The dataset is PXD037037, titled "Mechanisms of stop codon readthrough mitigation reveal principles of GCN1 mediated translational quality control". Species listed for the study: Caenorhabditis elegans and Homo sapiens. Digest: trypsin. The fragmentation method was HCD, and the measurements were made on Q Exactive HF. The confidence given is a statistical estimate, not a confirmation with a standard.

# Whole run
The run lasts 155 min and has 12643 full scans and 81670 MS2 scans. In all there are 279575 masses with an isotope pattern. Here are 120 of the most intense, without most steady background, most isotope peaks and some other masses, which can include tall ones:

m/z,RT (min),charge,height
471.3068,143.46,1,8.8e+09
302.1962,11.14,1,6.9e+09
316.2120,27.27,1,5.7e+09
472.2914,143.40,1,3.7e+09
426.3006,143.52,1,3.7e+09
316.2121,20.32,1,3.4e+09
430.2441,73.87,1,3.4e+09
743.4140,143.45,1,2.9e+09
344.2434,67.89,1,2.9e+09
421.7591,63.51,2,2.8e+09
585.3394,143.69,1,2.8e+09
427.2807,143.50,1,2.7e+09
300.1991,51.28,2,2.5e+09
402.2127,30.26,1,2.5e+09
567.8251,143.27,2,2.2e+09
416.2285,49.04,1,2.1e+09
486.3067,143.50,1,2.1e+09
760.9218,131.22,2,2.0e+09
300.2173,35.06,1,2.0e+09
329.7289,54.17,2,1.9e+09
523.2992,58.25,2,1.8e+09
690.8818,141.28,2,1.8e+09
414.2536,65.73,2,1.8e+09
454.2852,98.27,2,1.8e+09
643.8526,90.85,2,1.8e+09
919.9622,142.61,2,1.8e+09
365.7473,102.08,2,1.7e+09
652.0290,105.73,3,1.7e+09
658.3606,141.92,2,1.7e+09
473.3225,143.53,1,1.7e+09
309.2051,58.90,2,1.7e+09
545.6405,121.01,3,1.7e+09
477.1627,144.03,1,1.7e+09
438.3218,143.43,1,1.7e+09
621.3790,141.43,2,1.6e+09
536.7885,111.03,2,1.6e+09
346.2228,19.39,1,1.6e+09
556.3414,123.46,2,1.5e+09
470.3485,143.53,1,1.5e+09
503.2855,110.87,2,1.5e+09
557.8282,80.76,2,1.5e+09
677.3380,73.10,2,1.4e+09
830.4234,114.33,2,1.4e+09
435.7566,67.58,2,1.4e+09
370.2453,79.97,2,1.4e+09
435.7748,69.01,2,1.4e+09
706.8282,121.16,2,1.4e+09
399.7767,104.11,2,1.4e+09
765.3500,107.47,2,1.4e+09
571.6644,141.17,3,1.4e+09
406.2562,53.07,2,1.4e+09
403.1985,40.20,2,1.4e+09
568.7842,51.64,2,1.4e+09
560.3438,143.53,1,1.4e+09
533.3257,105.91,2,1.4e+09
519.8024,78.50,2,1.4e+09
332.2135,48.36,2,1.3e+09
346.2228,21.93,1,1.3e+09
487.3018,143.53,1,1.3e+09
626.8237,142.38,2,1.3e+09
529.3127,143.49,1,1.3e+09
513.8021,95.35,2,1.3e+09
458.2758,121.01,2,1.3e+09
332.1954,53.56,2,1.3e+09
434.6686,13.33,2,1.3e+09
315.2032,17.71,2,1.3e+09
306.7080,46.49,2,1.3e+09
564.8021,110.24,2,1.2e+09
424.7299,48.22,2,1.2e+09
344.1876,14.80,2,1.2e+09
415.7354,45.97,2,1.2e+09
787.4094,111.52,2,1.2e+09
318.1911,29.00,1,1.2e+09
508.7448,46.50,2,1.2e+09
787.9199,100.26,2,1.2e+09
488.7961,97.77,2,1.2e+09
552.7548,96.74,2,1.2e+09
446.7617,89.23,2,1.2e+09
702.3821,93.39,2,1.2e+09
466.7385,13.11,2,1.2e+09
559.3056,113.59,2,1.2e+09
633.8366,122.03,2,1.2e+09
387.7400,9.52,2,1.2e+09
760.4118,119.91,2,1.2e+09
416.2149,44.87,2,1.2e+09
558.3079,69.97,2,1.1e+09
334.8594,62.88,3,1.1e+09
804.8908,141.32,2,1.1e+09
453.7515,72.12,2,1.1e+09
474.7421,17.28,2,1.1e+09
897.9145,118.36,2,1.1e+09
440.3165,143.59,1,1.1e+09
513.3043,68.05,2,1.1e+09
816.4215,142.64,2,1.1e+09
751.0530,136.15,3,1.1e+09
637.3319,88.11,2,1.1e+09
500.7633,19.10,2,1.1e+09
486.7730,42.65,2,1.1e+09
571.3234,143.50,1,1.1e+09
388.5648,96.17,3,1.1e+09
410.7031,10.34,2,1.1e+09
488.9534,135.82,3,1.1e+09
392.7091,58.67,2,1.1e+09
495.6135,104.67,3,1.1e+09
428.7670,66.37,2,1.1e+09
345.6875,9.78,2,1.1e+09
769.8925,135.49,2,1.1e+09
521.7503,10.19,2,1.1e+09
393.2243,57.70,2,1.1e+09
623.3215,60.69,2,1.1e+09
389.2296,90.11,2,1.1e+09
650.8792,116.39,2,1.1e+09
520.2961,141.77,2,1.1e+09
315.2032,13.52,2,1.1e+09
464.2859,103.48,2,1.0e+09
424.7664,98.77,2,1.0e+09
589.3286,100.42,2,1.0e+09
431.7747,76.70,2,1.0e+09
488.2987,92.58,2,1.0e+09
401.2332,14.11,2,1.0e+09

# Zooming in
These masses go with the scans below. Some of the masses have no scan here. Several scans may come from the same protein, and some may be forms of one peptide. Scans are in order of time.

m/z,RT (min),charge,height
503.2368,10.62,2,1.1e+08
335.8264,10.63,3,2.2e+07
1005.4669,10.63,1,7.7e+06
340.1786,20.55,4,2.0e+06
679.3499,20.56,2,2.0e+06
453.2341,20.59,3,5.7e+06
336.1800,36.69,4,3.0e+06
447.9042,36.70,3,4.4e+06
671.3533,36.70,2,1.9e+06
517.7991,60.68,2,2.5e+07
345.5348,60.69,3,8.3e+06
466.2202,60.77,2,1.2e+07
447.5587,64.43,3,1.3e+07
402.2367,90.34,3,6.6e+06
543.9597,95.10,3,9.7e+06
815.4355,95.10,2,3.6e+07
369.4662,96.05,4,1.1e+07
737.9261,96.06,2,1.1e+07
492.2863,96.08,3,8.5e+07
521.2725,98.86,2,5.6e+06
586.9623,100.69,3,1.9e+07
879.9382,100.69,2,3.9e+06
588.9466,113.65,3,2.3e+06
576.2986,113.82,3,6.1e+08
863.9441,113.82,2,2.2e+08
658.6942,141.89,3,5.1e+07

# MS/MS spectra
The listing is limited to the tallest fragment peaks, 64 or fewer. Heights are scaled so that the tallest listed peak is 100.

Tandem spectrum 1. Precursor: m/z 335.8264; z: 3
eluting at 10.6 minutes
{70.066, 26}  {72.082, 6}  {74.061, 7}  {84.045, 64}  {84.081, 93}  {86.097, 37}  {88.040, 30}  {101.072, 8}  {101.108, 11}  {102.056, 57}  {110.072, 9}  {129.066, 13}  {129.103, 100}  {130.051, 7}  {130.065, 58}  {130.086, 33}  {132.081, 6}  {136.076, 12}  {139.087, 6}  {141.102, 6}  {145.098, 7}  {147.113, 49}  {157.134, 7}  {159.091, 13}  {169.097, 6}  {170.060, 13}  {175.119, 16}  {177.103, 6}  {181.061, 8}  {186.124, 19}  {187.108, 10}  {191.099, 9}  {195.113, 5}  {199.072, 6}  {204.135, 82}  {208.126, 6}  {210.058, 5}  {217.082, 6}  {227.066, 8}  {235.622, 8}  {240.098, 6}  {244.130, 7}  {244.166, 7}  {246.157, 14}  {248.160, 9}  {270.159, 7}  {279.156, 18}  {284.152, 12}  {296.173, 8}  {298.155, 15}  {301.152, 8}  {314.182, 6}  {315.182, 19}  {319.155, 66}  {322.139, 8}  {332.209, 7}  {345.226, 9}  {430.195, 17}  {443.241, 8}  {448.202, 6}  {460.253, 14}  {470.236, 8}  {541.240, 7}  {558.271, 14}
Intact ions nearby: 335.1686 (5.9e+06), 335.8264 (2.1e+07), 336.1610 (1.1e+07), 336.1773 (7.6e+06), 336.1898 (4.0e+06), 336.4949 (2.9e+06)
Call: KWQDEDGK (99%)
Source protein: Large ribosomal subunit protein uL3 (rpl-3, P50880) (or a close relative)
Fragment assignments: {"y1^2+": 74.061, "immonium E-18": 84.045, "immonium K-17": 84.081, "immonium D": 88.040, "immonium Q": 101.072, "a1": 101.108, "immonium E": 102.056, "y1-18": 129.103, "y1-17": 130.086, "y1": 147.113, "immonium W": 159.091, "y2-18": 186.124, "y2-17": 187.108, "y2": 204.135, "b2-17": 298.155, "y3-18": 301.152, "b2": 315.182, "y3": 319.155, "y4-18": 430.195, "b3": 443.241, "y4": 448.202, "b4-17": 541.240, "b4": 558.271}

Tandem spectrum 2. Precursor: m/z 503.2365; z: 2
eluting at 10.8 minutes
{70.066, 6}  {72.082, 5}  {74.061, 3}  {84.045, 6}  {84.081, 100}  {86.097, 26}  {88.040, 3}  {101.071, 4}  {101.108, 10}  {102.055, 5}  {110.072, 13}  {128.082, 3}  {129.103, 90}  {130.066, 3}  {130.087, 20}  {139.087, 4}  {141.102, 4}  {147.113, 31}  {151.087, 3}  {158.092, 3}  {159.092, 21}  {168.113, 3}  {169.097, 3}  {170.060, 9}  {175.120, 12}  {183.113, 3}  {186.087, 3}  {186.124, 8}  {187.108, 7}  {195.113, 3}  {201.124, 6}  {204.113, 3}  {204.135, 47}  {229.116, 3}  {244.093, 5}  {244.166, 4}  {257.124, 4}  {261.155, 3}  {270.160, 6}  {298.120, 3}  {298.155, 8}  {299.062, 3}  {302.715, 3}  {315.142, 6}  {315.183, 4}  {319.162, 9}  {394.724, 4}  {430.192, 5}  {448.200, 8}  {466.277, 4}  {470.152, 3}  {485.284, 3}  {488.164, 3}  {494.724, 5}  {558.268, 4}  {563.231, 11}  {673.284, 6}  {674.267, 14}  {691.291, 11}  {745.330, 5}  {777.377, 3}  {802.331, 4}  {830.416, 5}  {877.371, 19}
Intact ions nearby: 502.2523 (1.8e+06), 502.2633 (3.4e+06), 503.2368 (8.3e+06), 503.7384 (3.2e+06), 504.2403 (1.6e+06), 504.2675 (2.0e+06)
The same neutral mass as scan 1, at another charge and at about the same time. The peaks in common include that scan's b2, b4, y1, y2, y3 and y4.
Call: KWQDEDGK (99%)
Source protein: Large ribosomal subunit protein uL3 (rpl-3, P50880) (or a close relative)
Fragment assignments: {"immonium E-18": 84.045, "immonium K-17": 84.081, "immonium D": 88.040, "immonium Q": 101.071, "a1": 101.108, "immonium E": 102.055, "y1-18": 129.103, "y1-17": 130.087, "y1": 147.113, "immonium W": 159.092, "y2-18": 186.124, "y2-17": 187.108, "y2": 204.135, "b2-17": 298.155, "b2": 315.183, "y3": 319.162, "y4-18": 430.192, "y4": 448.200, "internal-QDED": 488.164, "prec-17^2+": 494.724, "b4": 558.268, "y5": 563.231, "y6-18": 673.284, "y6-17": 674.267, "y6": 691.291, "b6": 802.331, "y7": 877.371}

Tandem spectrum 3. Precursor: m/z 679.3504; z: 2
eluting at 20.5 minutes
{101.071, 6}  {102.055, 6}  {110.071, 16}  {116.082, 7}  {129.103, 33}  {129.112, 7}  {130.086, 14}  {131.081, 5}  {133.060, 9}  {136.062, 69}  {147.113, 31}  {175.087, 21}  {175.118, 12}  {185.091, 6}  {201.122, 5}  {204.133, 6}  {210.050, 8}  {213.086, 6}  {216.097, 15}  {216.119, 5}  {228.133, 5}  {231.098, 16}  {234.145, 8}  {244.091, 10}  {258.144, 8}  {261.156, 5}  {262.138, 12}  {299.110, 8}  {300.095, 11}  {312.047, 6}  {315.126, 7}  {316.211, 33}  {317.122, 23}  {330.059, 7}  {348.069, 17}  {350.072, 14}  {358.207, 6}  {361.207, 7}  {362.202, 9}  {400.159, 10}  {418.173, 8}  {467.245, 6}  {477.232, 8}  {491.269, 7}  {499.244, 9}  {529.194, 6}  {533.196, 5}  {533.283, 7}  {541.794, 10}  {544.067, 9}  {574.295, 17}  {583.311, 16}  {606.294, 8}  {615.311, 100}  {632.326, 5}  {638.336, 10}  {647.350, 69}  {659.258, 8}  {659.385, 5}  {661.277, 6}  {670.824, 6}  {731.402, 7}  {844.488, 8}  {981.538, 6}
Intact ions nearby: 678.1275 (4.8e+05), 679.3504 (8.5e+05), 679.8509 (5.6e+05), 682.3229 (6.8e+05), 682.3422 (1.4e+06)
Call: AGM[+15.9949]THIVRDVDK (99%)
Source protein: Large ribosomal subunit protein uL3 (rpl-3, P50880)
Fragment assignments: {"a2": 101.071, "immonium H": 110.071, "y1-18": 129.103, "immonium R": 129.112, "y1-17": 130.086, "y1": 147.113, "y2": 262.138, "y3": 361.207, "y8^2+": 491.269, "b9^2+": 499.244, "y9-17^2+": 533.283, "y9^2+": 541.794, "b11^2+": 606.294, "y10^2+": 615.311, "y5": 632.326, "prec-17^2+": 670.824, "y6": 731.402, "y7": 844.488, "y8": 981.538}

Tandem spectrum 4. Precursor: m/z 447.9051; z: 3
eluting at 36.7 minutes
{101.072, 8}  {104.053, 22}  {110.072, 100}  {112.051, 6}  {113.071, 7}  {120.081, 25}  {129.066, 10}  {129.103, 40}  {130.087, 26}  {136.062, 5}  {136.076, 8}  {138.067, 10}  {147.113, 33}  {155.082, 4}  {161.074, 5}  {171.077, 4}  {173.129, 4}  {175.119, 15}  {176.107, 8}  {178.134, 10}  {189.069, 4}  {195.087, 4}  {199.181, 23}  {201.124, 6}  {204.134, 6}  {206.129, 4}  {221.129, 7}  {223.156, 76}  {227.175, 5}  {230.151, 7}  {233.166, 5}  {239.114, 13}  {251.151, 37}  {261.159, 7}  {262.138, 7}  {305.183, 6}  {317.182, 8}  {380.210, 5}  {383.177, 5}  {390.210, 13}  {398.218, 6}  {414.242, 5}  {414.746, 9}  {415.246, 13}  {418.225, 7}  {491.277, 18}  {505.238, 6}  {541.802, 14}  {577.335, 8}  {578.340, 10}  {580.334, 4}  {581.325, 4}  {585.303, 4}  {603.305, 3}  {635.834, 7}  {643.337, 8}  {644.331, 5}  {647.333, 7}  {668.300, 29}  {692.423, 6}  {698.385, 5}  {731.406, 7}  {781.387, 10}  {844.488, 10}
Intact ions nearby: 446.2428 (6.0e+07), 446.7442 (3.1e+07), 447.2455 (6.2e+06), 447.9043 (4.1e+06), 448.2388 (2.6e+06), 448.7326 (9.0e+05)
Compared with scan 3, the neutral mass is about 15.99 Da lighter. Shared peaks include scan 3's y1, y2, y6, y7, y8^2+ and y9^2+.
Call: AGMTHIVRDVDK (99%)
Source protein: Large ribosomal subunit protein uL3 (rpl-3, P50880)
Fragment assignments: {"a2": 101.072, "immonium M": 104.053, "immonium H": 110.072, "b2": 129.066, "y1-18": 129.103, "y1-17": 130.087, "y1": 147.113, "y2": 262.138, "y8^2+": 491.277, "y9^2+": 541.802, "y11^2+": 635.834, "y6": 731.406, "y7": 844.488}

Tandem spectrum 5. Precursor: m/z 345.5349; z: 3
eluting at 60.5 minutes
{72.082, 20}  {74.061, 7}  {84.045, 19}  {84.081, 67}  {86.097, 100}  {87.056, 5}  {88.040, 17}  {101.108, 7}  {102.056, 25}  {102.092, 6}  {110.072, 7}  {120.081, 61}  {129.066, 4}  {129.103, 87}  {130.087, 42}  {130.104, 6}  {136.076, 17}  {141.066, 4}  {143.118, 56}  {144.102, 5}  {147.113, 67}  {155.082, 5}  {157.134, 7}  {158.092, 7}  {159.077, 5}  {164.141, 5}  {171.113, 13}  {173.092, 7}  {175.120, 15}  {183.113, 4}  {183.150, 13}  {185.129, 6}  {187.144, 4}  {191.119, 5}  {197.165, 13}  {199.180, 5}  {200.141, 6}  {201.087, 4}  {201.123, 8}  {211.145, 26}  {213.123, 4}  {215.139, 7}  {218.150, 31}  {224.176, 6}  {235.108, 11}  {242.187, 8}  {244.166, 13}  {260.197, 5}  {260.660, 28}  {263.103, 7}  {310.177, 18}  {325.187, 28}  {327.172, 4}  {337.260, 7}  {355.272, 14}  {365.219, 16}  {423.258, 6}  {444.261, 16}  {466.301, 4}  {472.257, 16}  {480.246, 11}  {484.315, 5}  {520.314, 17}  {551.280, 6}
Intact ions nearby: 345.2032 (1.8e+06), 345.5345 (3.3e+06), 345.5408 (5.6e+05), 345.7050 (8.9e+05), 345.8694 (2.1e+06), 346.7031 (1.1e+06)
Call: KLIEADFAK (99%)
Source protein: Large ribosomal subunit protein uL3 (rpl-3, P50880)
Fragment assignments: {"y1^2+": 74.061, "immonium E-18": 84.045, "immonium K-17": 84.081, "immonium L/I": 86.097, "immonium D": 88.040, "a1": 101.108, "immonium E": 102.056, "immonium F": 120.081, "y1-18": 129.103, "y1-17": 130.087, "y1": 147.113, "y3^2+": 183.113, "y2-18": 200.141, "y2-17": 201.123, "y2": 218.150, "b2-18": 224.176, "b2": 242.187, "b3-18": 337.260, "b3": 355.272, "y3": 365.219, "b4-18": 466.301, "y4": 480.246, "b4": 484.315, "y5": 551.280}

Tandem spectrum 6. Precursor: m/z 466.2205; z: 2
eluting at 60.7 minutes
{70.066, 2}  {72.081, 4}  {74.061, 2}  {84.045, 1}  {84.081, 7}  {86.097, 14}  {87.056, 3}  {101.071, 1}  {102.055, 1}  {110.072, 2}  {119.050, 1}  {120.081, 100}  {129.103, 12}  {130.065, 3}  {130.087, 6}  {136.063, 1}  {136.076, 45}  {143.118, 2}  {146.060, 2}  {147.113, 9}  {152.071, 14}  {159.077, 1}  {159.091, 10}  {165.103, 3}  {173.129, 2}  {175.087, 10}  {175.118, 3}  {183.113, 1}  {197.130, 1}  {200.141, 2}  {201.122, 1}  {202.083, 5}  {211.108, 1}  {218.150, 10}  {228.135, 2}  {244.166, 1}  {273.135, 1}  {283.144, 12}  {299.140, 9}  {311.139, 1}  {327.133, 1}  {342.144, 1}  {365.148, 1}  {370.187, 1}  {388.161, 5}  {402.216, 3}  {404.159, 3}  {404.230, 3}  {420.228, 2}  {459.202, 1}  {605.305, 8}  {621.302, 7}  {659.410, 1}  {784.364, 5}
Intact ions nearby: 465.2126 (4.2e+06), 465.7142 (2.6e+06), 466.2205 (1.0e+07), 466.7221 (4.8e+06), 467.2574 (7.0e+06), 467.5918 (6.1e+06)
Call: FYSNW[+15.9949]AK (70%) or anything else (30%)
Source protein: Large ribosomal subunit protein uL3 (rpl-3, P50880), if the peptide is right
Fragment assignments: {"immonium K-17": 84.081, "immonium N": 87.056, "immonium F": 120.081, "y1-18": 129.103, "y1-17": 130.087, "immonium Y": 136.076, "y1": 147.113, "immonium W": 159.091, "y2-18": 200.141, "y2-17": 201.122, "internal-SN": 202.083, "y2": 218.150, "a2": 283.144, "b2": 311.139, "internal-YSN": 365.148, "internal-NW[+15.9949]A": 388.161, "y3-18": 402.216, "internal-SNW[+15.9949]": 404.159, "y3": 420.228, "y5": 621.302, "y6": 784.364}

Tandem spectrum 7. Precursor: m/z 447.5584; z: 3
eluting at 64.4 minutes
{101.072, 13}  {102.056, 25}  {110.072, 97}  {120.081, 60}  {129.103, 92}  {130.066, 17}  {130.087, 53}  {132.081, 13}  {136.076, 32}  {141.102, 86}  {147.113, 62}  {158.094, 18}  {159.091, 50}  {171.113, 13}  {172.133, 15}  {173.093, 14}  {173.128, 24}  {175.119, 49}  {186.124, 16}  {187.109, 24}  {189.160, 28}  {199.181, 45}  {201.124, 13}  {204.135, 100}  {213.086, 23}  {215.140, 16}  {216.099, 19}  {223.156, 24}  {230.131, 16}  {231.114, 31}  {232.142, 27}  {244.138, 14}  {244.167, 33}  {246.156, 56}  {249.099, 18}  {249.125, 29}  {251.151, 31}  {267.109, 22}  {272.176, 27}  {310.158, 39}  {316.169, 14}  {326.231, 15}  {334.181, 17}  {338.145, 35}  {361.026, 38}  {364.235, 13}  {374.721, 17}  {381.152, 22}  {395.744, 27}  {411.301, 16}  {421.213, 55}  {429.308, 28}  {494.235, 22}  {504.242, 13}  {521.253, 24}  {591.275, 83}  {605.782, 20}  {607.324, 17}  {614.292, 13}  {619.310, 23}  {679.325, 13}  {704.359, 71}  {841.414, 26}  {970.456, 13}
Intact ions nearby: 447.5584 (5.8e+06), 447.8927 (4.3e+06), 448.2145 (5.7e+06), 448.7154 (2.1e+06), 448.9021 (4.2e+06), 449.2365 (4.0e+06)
Call: IWAEHLSEEAR (99%)
Source protein: Large ribosomal subunit protein uL3 (rpl-3, P50880)
Fragment assignments: {"immonium E": 102.056, "immonium H": 110.072, "y1-17": 158.094, "immonium W": 159.091, "y1": 175.119, "y2": 246.156, "a2": 272.176, "internal-AEH": 338.145, "y7^2+": 421.213, "y4": 504.242, "y9^2+": 521.253, "y5": 591.275, "y10-17^2+": 605.782, "y10^2+": 614.292, "y6": 704.359, "y7": 841.414, "y8": 970.456}

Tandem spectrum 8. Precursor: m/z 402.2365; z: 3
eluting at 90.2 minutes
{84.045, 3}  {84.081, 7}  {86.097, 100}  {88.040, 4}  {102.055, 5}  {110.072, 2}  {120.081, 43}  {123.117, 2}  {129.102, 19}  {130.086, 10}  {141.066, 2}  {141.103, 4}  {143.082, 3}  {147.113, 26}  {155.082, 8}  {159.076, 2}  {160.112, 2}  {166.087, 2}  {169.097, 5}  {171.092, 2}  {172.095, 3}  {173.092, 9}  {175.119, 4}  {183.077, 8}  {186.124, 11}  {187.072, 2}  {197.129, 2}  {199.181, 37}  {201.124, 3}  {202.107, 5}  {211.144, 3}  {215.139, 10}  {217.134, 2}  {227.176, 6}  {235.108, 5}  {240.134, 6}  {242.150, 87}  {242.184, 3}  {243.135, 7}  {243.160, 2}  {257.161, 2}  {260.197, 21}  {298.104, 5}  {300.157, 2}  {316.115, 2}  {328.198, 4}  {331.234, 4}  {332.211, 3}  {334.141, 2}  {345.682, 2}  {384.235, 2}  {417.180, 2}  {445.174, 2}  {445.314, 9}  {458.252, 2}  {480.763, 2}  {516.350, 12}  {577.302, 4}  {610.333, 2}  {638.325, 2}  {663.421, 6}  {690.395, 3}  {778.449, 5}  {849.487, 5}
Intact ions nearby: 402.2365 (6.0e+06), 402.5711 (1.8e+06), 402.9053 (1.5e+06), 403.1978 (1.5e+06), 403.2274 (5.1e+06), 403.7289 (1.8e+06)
Call: LIEADFAK[+57.0215]LK (90%)
Source protein: Large ribosomal subunit protein uL3 (rpl-3, P50880)
Fragment assignments: {"immonium E-18": 84.045, "immonium K-17": 84.081, "immonium L/I": 86.097, "immonium D": 88.040, "immonium E": 102.055, "immonium F": 120.081, "y1-18": 129.102, "y1-17": 130.086, "y1": 147.113, "internal-AD-28": 159.076, "internal-AD": 187.072, "a2": 199.181, "internal-IE-28": 215.139, "b2": 227.176, "y2-18": 242.184, "internal-IE": 243.135, "internal-AK[+57.0215]": 257.161, "y2": 260.197, "internal-EAD-18": 298.104, "internal-EAD": 316.115, "y5^2+": 332.211, "internal-ADF": 334.141, "y3": 445.314, "y8-18^2+": 480.763, "y4": 516.350, "y5": 663.421, "y6": 778.449, "y7": 849.487}

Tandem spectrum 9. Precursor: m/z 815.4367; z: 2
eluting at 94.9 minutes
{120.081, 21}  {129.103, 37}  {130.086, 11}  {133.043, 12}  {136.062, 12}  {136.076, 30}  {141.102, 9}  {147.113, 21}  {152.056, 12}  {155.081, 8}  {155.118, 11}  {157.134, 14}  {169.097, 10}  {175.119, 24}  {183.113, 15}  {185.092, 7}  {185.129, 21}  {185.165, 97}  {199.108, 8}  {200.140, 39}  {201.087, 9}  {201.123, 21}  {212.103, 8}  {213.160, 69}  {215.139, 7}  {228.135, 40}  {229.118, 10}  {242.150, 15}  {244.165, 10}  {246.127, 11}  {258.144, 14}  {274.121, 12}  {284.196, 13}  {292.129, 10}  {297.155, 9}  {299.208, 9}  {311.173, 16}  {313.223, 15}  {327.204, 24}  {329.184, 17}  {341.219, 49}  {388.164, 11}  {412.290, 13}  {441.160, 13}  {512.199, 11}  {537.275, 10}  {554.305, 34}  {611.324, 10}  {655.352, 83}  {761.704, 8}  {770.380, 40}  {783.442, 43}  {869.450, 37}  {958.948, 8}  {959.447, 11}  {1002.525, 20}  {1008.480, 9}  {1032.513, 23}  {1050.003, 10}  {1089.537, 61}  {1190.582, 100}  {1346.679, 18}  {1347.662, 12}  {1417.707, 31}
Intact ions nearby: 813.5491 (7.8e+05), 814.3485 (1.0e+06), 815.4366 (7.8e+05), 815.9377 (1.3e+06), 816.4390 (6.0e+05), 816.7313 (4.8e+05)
Call: VIAGVTGYVDTPQGPR (99%)
Source protein: Large ribosomal subunit protein uL3 (rpl-3, P50880)
Fragment assignments: {"immonium Y": 136.076, "internal-GP": 155.081, "internal-IA-28": 157.134, "y1": 175.119, "internal-VT-18": 183.113, "internal-IA": 185.129, "a2": 185.165, "internal-TP": 199.108, "internal-VT": 201.123, "b2": 213.160, "internal-AGV": 228.135, "internal-IAG": 242.150, "internal-GVT": 258.144, "b3": 284.196, "a4": 313.223, "internal-AGVT": 329.184, "b4": 341.219, "y5-17": 537.275, "y5": 554.305, "y6": 655.352, "y7": 770.380, "y8": 869.450, "y9": 1032.513, "y10": 1089.537, "y11": 1190.582, "y13": 1346.679, "y14": 1417.707}

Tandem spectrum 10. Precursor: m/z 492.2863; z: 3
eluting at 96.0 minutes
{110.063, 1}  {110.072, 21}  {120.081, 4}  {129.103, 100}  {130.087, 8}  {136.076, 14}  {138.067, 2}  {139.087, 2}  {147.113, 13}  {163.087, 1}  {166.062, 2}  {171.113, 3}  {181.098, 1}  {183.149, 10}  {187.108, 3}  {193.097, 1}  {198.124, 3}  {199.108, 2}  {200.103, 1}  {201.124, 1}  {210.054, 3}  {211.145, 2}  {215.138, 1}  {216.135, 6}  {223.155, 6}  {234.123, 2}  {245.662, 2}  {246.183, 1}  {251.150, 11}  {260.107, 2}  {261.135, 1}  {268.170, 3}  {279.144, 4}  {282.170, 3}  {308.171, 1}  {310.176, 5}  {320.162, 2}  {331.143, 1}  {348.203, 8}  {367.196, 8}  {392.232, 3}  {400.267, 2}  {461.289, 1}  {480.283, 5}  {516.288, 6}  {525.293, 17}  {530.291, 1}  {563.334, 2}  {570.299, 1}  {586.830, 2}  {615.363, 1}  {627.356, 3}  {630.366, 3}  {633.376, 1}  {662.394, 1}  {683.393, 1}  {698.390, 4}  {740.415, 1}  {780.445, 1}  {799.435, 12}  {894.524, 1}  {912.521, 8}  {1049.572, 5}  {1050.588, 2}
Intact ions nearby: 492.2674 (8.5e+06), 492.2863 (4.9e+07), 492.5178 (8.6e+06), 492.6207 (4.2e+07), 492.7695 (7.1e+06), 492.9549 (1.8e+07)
Call: SKPIHLTAFLGYK (99%)
Source protein: Large ribosomal subunit protein uL3 (rpl-3, P50880)
Fragment assignments: {"immonium H": 110.072, "immonium F": 120.081, "y1-18": 129.103, "y1-17": 130.087, "immonium Y": 136.076, "y1": 147.113, "internal-LG": 171.113, "internal-PI-28": 183.149, "b2-18": 198.124, "b2-17": 199.108, "internal-PI": 211.145, "internal-LT": 215.138, "b2": 216.135, "internal-IH-28": 223.155, "internal-IH": 251.150, "b5^2+": 282.170, "y2": 310.176, "internal-TAF": 320.162, "internal-PIH": 348.203, "y3": 367.196, "internal-PIHL": 461.289, "y4": 480.283, "y9-18^2+": 516.288, "y9^2+": 525.293, "b5": 563.334, "y5": 627.356, "y11^2+": 630.366, "internal-PIHLTA": 633.376, "y6": 698.390, "y7": 799.435, "y8": 912.521, "y9": 1049.572}

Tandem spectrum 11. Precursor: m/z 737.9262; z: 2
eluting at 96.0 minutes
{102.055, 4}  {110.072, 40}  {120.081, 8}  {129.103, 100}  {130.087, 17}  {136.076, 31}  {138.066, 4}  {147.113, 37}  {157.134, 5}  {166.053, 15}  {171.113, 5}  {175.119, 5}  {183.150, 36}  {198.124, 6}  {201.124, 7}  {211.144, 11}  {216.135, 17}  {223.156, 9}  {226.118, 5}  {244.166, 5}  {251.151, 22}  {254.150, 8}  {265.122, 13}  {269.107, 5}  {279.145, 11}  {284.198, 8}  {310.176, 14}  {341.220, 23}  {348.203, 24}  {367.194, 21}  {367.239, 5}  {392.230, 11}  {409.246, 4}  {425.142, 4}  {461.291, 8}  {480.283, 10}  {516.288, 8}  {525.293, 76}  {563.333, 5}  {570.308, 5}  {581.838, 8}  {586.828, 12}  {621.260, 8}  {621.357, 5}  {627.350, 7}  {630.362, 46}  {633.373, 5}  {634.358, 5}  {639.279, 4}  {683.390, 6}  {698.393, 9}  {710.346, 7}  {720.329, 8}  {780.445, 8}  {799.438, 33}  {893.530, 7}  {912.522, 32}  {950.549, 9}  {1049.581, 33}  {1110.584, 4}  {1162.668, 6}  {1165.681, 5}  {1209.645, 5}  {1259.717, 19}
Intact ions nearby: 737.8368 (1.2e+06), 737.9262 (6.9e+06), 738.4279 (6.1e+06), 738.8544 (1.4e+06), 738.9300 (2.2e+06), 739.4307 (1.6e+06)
The same neutral mass as scan 10, at another charge and at about the same time. Recurring here: that scan's y4, y5, y6, y7, y8, y9, y9^2+ and y11^2+.
Call: SKPIHLTAFLGYK (99%)
Source protein: Large ribosomal subunit protein uL3 (rpl-3, P50880)
Fragment assignments: {"immonium H": 110.072, "immonium F": 120.081, "y1-18": 129.103, "y1-17": 130.087, "immonium Y": 136.076, "y1": 147.113, "internal-LG": 171.113, "internal-PI-28": 183.150, "b2-18": 198.124, "internal-PI": 211.144, "b2": 216.135, "internal-IH-28": 223.156, "internal-IH": 251.151, "y2": 310.176, "internal-PIH": 348.203, "y3": 367.194, "b4-17": 409.246, "internal-PIHL": 461.291, "y4": 480.283, "y9-18^2+": 516.288, "y9^2+": 525.293, "b5": 563.333, "y10^2+": 581.838, "y11-18^2+": 621.357, "y5": 627.350, "y11^2+": 630.362, "internal-PIHLTA": 633.373, "y6": 698.393, "y7": 799.438, "y8": 912.522, "y9": 1049.581, "y10": 1162.668, "b11": 1165.681, "y11": 1259.717}

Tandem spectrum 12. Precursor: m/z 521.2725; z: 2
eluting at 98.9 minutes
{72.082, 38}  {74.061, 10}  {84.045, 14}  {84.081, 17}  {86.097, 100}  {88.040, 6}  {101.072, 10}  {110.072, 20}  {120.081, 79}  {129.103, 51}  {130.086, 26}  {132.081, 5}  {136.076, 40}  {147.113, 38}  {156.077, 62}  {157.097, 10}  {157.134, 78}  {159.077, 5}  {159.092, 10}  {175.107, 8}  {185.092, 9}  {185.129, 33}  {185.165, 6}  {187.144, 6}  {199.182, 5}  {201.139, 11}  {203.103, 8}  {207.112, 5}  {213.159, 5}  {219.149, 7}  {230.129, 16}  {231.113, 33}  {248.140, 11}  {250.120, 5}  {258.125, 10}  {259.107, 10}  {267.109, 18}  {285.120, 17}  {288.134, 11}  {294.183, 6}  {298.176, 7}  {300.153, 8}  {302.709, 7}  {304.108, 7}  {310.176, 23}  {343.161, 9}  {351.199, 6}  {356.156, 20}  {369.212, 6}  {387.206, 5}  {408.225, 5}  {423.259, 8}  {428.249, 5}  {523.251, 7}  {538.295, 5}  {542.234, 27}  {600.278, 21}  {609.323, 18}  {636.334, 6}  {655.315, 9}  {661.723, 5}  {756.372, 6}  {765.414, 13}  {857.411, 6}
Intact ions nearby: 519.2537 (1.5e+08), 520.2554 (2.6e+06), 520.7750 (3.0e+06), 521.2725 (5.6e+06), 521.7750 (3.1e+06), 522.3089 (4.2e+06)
Call: ALTTIWAEH (99%)
Source protein: Large ribosomal subunit protein uL3 (rpl-3, P50880)
Fragment assignments: {"immonium T": 74.061, "immonium E-18": 84.045, "immonium L/I": 86.097, "immonium H": 110.072, "y1": 156.077, "a2": 157.134, "immonium W": 159.092, "b2": 185.129, "y2-18": 267.109, "y2": 285.120, "y3": 356.156, "b4-18": 369.212, "y4": 542.234, "y5": 655.315, "y6": 756.372, "y7": 857.411}

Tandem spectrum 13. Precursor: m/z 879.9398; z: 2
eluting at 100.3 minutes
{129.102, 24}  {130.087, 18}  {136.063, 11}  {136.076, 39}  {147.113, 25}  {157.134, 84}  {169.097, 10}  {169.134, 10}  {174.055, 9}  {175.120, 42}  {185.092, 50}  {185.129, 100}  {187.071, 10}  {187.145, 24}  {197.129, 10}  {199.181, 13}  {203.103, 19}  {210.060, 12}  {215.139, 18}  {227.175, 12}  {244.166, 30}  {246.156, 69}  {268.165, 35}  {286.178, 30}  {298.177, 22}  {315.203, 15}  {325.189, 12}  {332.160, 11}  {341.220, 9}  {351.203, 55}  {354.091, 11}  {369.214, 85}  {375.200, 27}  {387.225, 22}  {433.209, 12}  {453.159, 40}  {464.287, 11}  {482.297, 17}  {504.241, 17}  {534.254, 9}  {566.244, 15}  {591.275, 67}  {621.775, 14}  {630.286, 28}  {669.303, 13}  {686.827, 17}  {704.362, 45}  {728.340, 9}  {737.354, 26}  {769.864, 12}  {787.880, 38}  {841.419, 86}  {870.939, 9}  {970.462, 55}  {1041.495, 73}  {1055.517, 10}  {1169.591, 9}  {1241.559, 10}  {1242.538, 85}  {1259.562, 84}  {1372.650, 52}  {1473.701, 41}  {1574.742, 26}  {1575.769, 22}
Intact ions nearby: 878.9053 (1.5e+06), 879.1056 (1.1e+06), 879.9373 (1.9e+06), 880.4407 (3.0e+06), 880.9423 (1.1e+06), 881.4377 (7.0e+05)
Compared with scan 7, the neutral mass is about 418.21 Da heavier. Recurring here: scan 7's y1, y2, y4, y5, y6, y7 and y8.
Call: ALTTIW[+31.9898]AEHLSEEAR (90%)
Source protein: Large ribosomal subunit protein uL3 (rpl-3, P50880)
Fragment assignments: {"a2": 157.134, "y1": 175.120, "internal-TT-18": 185.092, "b2": 185.129, "internal-LT-28": 187.145, "internal-LT-18": 197.129, "internal-TT": 203.103, "internal-LT": 215.139, "y2": 246.156, "b3-18": 268.165, "b3": 286.178, "internal-IW[+31.9898]": 332.160, "b4-18": 369.214, "y3": 375.200, "b4": 387.225, "internal-TIW[+31.9898]": 433.209, "b5-18": 482.297, "y4": 504.241, "internal-TTIW[+31.9898]": 534.254, "y5": 591.275, "y10-17^2+": 621.775, "y10^2+": 630.286, "y11^2+": 686.827, "y6": 704.362, "y12-18^2+": 728.340, "y12^2+": 737.354, "y13^2+": 787.880, "y7": 841.419, "prec-18^2+": 870.939, "y8": 970.462, "y9": 1041.495, "b9": 1055.517, "y10-18": 1241.559, "y10-17": 1242.538, "y10": 1259.562, "y11": 1372.650, "y12": 1473.701, "y13": 1574.742}

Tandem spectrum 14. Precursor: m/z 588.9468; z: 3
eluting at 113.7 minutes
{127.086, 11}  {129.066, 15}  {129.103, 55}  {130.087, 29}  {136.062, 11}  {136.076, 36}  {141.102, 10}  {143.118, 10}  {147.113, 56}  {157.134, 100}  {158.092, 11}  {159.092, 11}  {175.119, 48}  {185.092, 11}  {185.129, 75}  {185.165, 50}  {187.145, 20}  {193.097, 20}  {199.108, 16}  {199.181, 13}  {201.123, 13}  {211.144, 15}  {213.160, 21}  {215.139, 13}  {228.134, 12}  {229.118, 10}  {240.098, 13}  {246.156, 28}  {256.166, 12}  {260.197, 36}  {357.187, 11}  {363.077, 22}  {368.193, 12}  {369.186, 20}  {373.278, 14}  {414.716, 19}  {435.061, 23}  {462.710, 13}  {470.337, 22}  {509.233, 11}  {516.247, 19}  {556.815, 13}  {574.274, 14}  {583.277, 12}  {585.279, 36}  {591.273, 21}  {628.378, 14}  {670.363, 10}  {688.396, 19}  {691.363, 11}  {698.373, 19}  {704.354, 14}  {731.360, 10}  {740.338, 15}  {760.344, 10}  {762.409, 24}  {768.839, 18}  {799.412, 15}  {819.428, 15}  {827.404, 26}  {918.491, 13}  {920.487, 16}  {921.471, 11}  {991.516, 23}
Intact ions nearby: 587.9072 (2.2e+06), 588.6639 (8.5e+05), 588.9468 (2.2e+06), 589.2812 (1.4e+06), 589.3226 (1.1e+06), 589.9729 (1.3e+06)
Call: ALTTIWAEHLSEEAR and a calcium ion in place of two protons (+37.947 Da), position not fixed by the fragments (40%) or anything else (60%)
Source protein: Large ribosomal subunit protein uL3 (rpl-3, P50880), if the peptide is right
Fragment assignments: {"a2": 157.134, "y1-17": 158.092, "immonium W": 159.092, "y1": 175.119, "b2": 185.129, "y2": 246.156, "y3-18": 357.187, "prec-17^3+": 583.277, "y5": 591.273, "y6": 704.354, "y12^2+": 740.338, "b13^2+": 760.344}

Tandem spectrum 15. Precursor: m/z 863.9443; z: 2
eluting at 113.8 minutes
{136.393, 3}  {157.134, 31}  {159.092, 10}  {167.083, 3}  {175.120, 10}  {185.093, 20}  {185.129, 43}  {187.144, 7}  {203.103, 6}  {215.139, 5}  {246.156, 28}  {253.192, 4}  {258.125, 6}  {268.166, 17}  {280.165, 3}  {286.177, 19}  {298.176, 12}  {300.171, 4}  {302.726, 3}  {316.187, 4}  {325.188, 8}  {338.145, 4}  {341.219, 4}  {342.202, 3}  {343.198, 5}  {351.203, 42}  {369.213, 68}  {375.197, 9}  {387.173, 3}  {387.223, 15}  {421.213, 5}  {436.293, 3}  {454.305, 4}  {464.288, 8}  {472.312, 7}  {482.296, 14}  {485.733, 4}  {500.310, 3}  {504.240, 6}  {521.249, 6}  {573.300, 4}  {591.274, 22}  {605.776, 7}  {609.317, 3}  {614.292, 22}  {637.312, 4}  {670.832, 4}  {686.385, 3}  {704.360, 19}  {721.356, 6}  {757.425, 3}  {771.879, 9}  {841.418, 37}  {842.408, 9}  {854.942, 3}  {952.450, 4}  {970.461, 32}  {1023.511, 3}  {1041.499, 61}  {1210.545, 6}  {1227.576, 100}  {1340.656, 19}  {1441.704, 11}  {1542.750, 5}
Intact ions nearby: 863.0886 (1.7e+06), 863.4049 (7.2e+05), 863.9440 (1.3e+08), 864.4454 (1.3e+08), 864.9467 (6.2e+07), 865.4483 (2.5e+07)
Compared with scan 13, this peptide measures about 31.99 Da lighter. Recurring here: that scan's y2, y3, y4, y5, y6, y7, y8 and y9. Shifted by that mass, divided by the ion's charge: scan 13's b9 to 1023.511, y10 to 1227.576, y10^2+ to 614.292, y11 to 1340.656, y11^2+ to 670.832.
Call: ALTTIWAEHLSEEAR (99%)
Source protein: Large ribosomal subunit protein uL3 (rpl-3, P50880)
Fragment assignments: {"a2": 157.134, "immonium W": 159.092, "y1": 175.120, "internal-TT-18": 185.093, "b2": 185.129, "internal-LT-28": 187.144, "internal-TT": 203.103, "internal-LT": 215.139, "y2": 246.156, "internal-WA": 258.125, "b3-18": 268.166, "b3": 286.177, "internal-LTT-18": 298.176, "internal-IW": 300.171, "internal-LTT": 316.187, "internal-AEH": 338.145, "b4-18": 369.213, "y3": 375.197, "b4": 387.223, "y7^2+": 421.213, "a5": 472.312, "b5-18": 482.296, "y8^2+": 485.733, "b5": 500.310, "y4": 504.240, "y9^2+": 521.249, "y5": 591.274, "y10-17^2+": 605.776, "y10^2+": 614.292, "y11^2+": 670.832, "b6": 686.385, "y6": 704.360, "y12^2+": 721.356, "b7": 757.425, "y13^2+": 771.879, "y7": 841.418, "prec-18^2+": 854.942, "y8-18": 952.450, "y8": 970.461, "b9": 1023.511, "y9": 1041.499, "y10-17": 1210.545, "y10": 1227.576, "y11": 1340.656, "y12": 1441.704, "y13": 1542.750}

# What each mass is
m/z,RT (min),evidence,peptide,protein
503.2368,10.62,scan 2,KWQDEDGK,rpl-3 (or a close relative)
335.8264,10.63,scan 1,KWQDEDGK,rpl-3 (or a close relative)
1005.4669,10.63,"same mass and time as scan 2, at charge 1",KWQDEDGK,rpl-3 (or a close relative)
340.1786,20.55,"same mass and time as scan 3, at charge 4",AGM[+15.9949]THIVRDVDK,rpl-3
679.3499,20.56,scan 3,AGM[+15.9949]THIVRDVDK,rpl-3
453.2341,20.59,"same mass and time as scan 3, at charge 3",AGM[+15.9949]THIVRDVDK,rpl-3
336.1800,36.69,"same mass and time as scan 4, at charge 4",AGMTHIVRDVDK,rpl-3
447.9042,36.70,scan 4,AGMTHIVRDVDK,rpl-3
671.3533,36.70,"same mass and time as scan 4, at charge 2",AGMTHIVRDVDK,rpl-3
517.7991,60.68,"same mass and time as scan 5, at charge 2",KLIEADFAK,rpl-3
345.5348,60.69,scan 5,KLIEADFAK,rpl-3
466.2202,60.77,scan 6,FYSNW[+15.9949]AK (uncertain),"rpl-3, if the peptide is right"
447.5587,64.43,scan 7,IWAEHLSEEAR,rpl-3
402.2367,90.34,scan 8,LIEADFAK[+57.0215]LK,rpl-3
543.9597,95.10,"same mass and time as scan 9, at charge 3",VIAGVTGYVDTPQGPR,rpl-3
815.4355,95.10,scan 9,VIAGVTGYVDTPQGPR,rpl-3
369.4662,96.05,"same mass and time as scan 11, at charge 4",SKPIHLTAFLGYK,rpl-3
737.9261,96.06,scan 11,SKPIHLTAFLGYK,rpl-3
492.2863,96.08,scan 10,SKPIHLTAFLGYK,rpl-3
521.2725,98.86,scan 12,ALTTIWAEH,rpl-3
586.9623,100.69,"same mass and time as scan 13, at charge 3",ALTTIW[+31.9898]AEHLSEEAR,rpl-3
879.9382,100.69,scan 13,ALTTIW[+31.9898]AEHLSEEAR,rpl-3
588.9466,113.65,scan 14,"ALTTIWAEHLSEEAR, carrying a calcium ion in place of two protons (+37.947 Da) at an undetermined site (only a guess)","rpl-3, if the peptide is right"
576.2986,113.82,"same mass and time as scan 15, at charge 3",ALTTIWAEHLSEEAR,rpl-3
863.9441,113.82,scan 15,ALTTIWAEHLSEEAR,rpl-3
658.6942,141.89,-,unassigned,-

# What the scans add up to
- Scans 1, 2, 3, 4, 5, 7, 8, 9, 10, 11, 12, 13 and 15: 9 peptides of Large ribosomal subunit protein uL3 (rpl-3, P50880). These scans cover residues 38-62, 85-115 and 136-154 of its 401 residues. 1 of the peptides could also come from a close relative. Scans 6 and 14 may belong here too.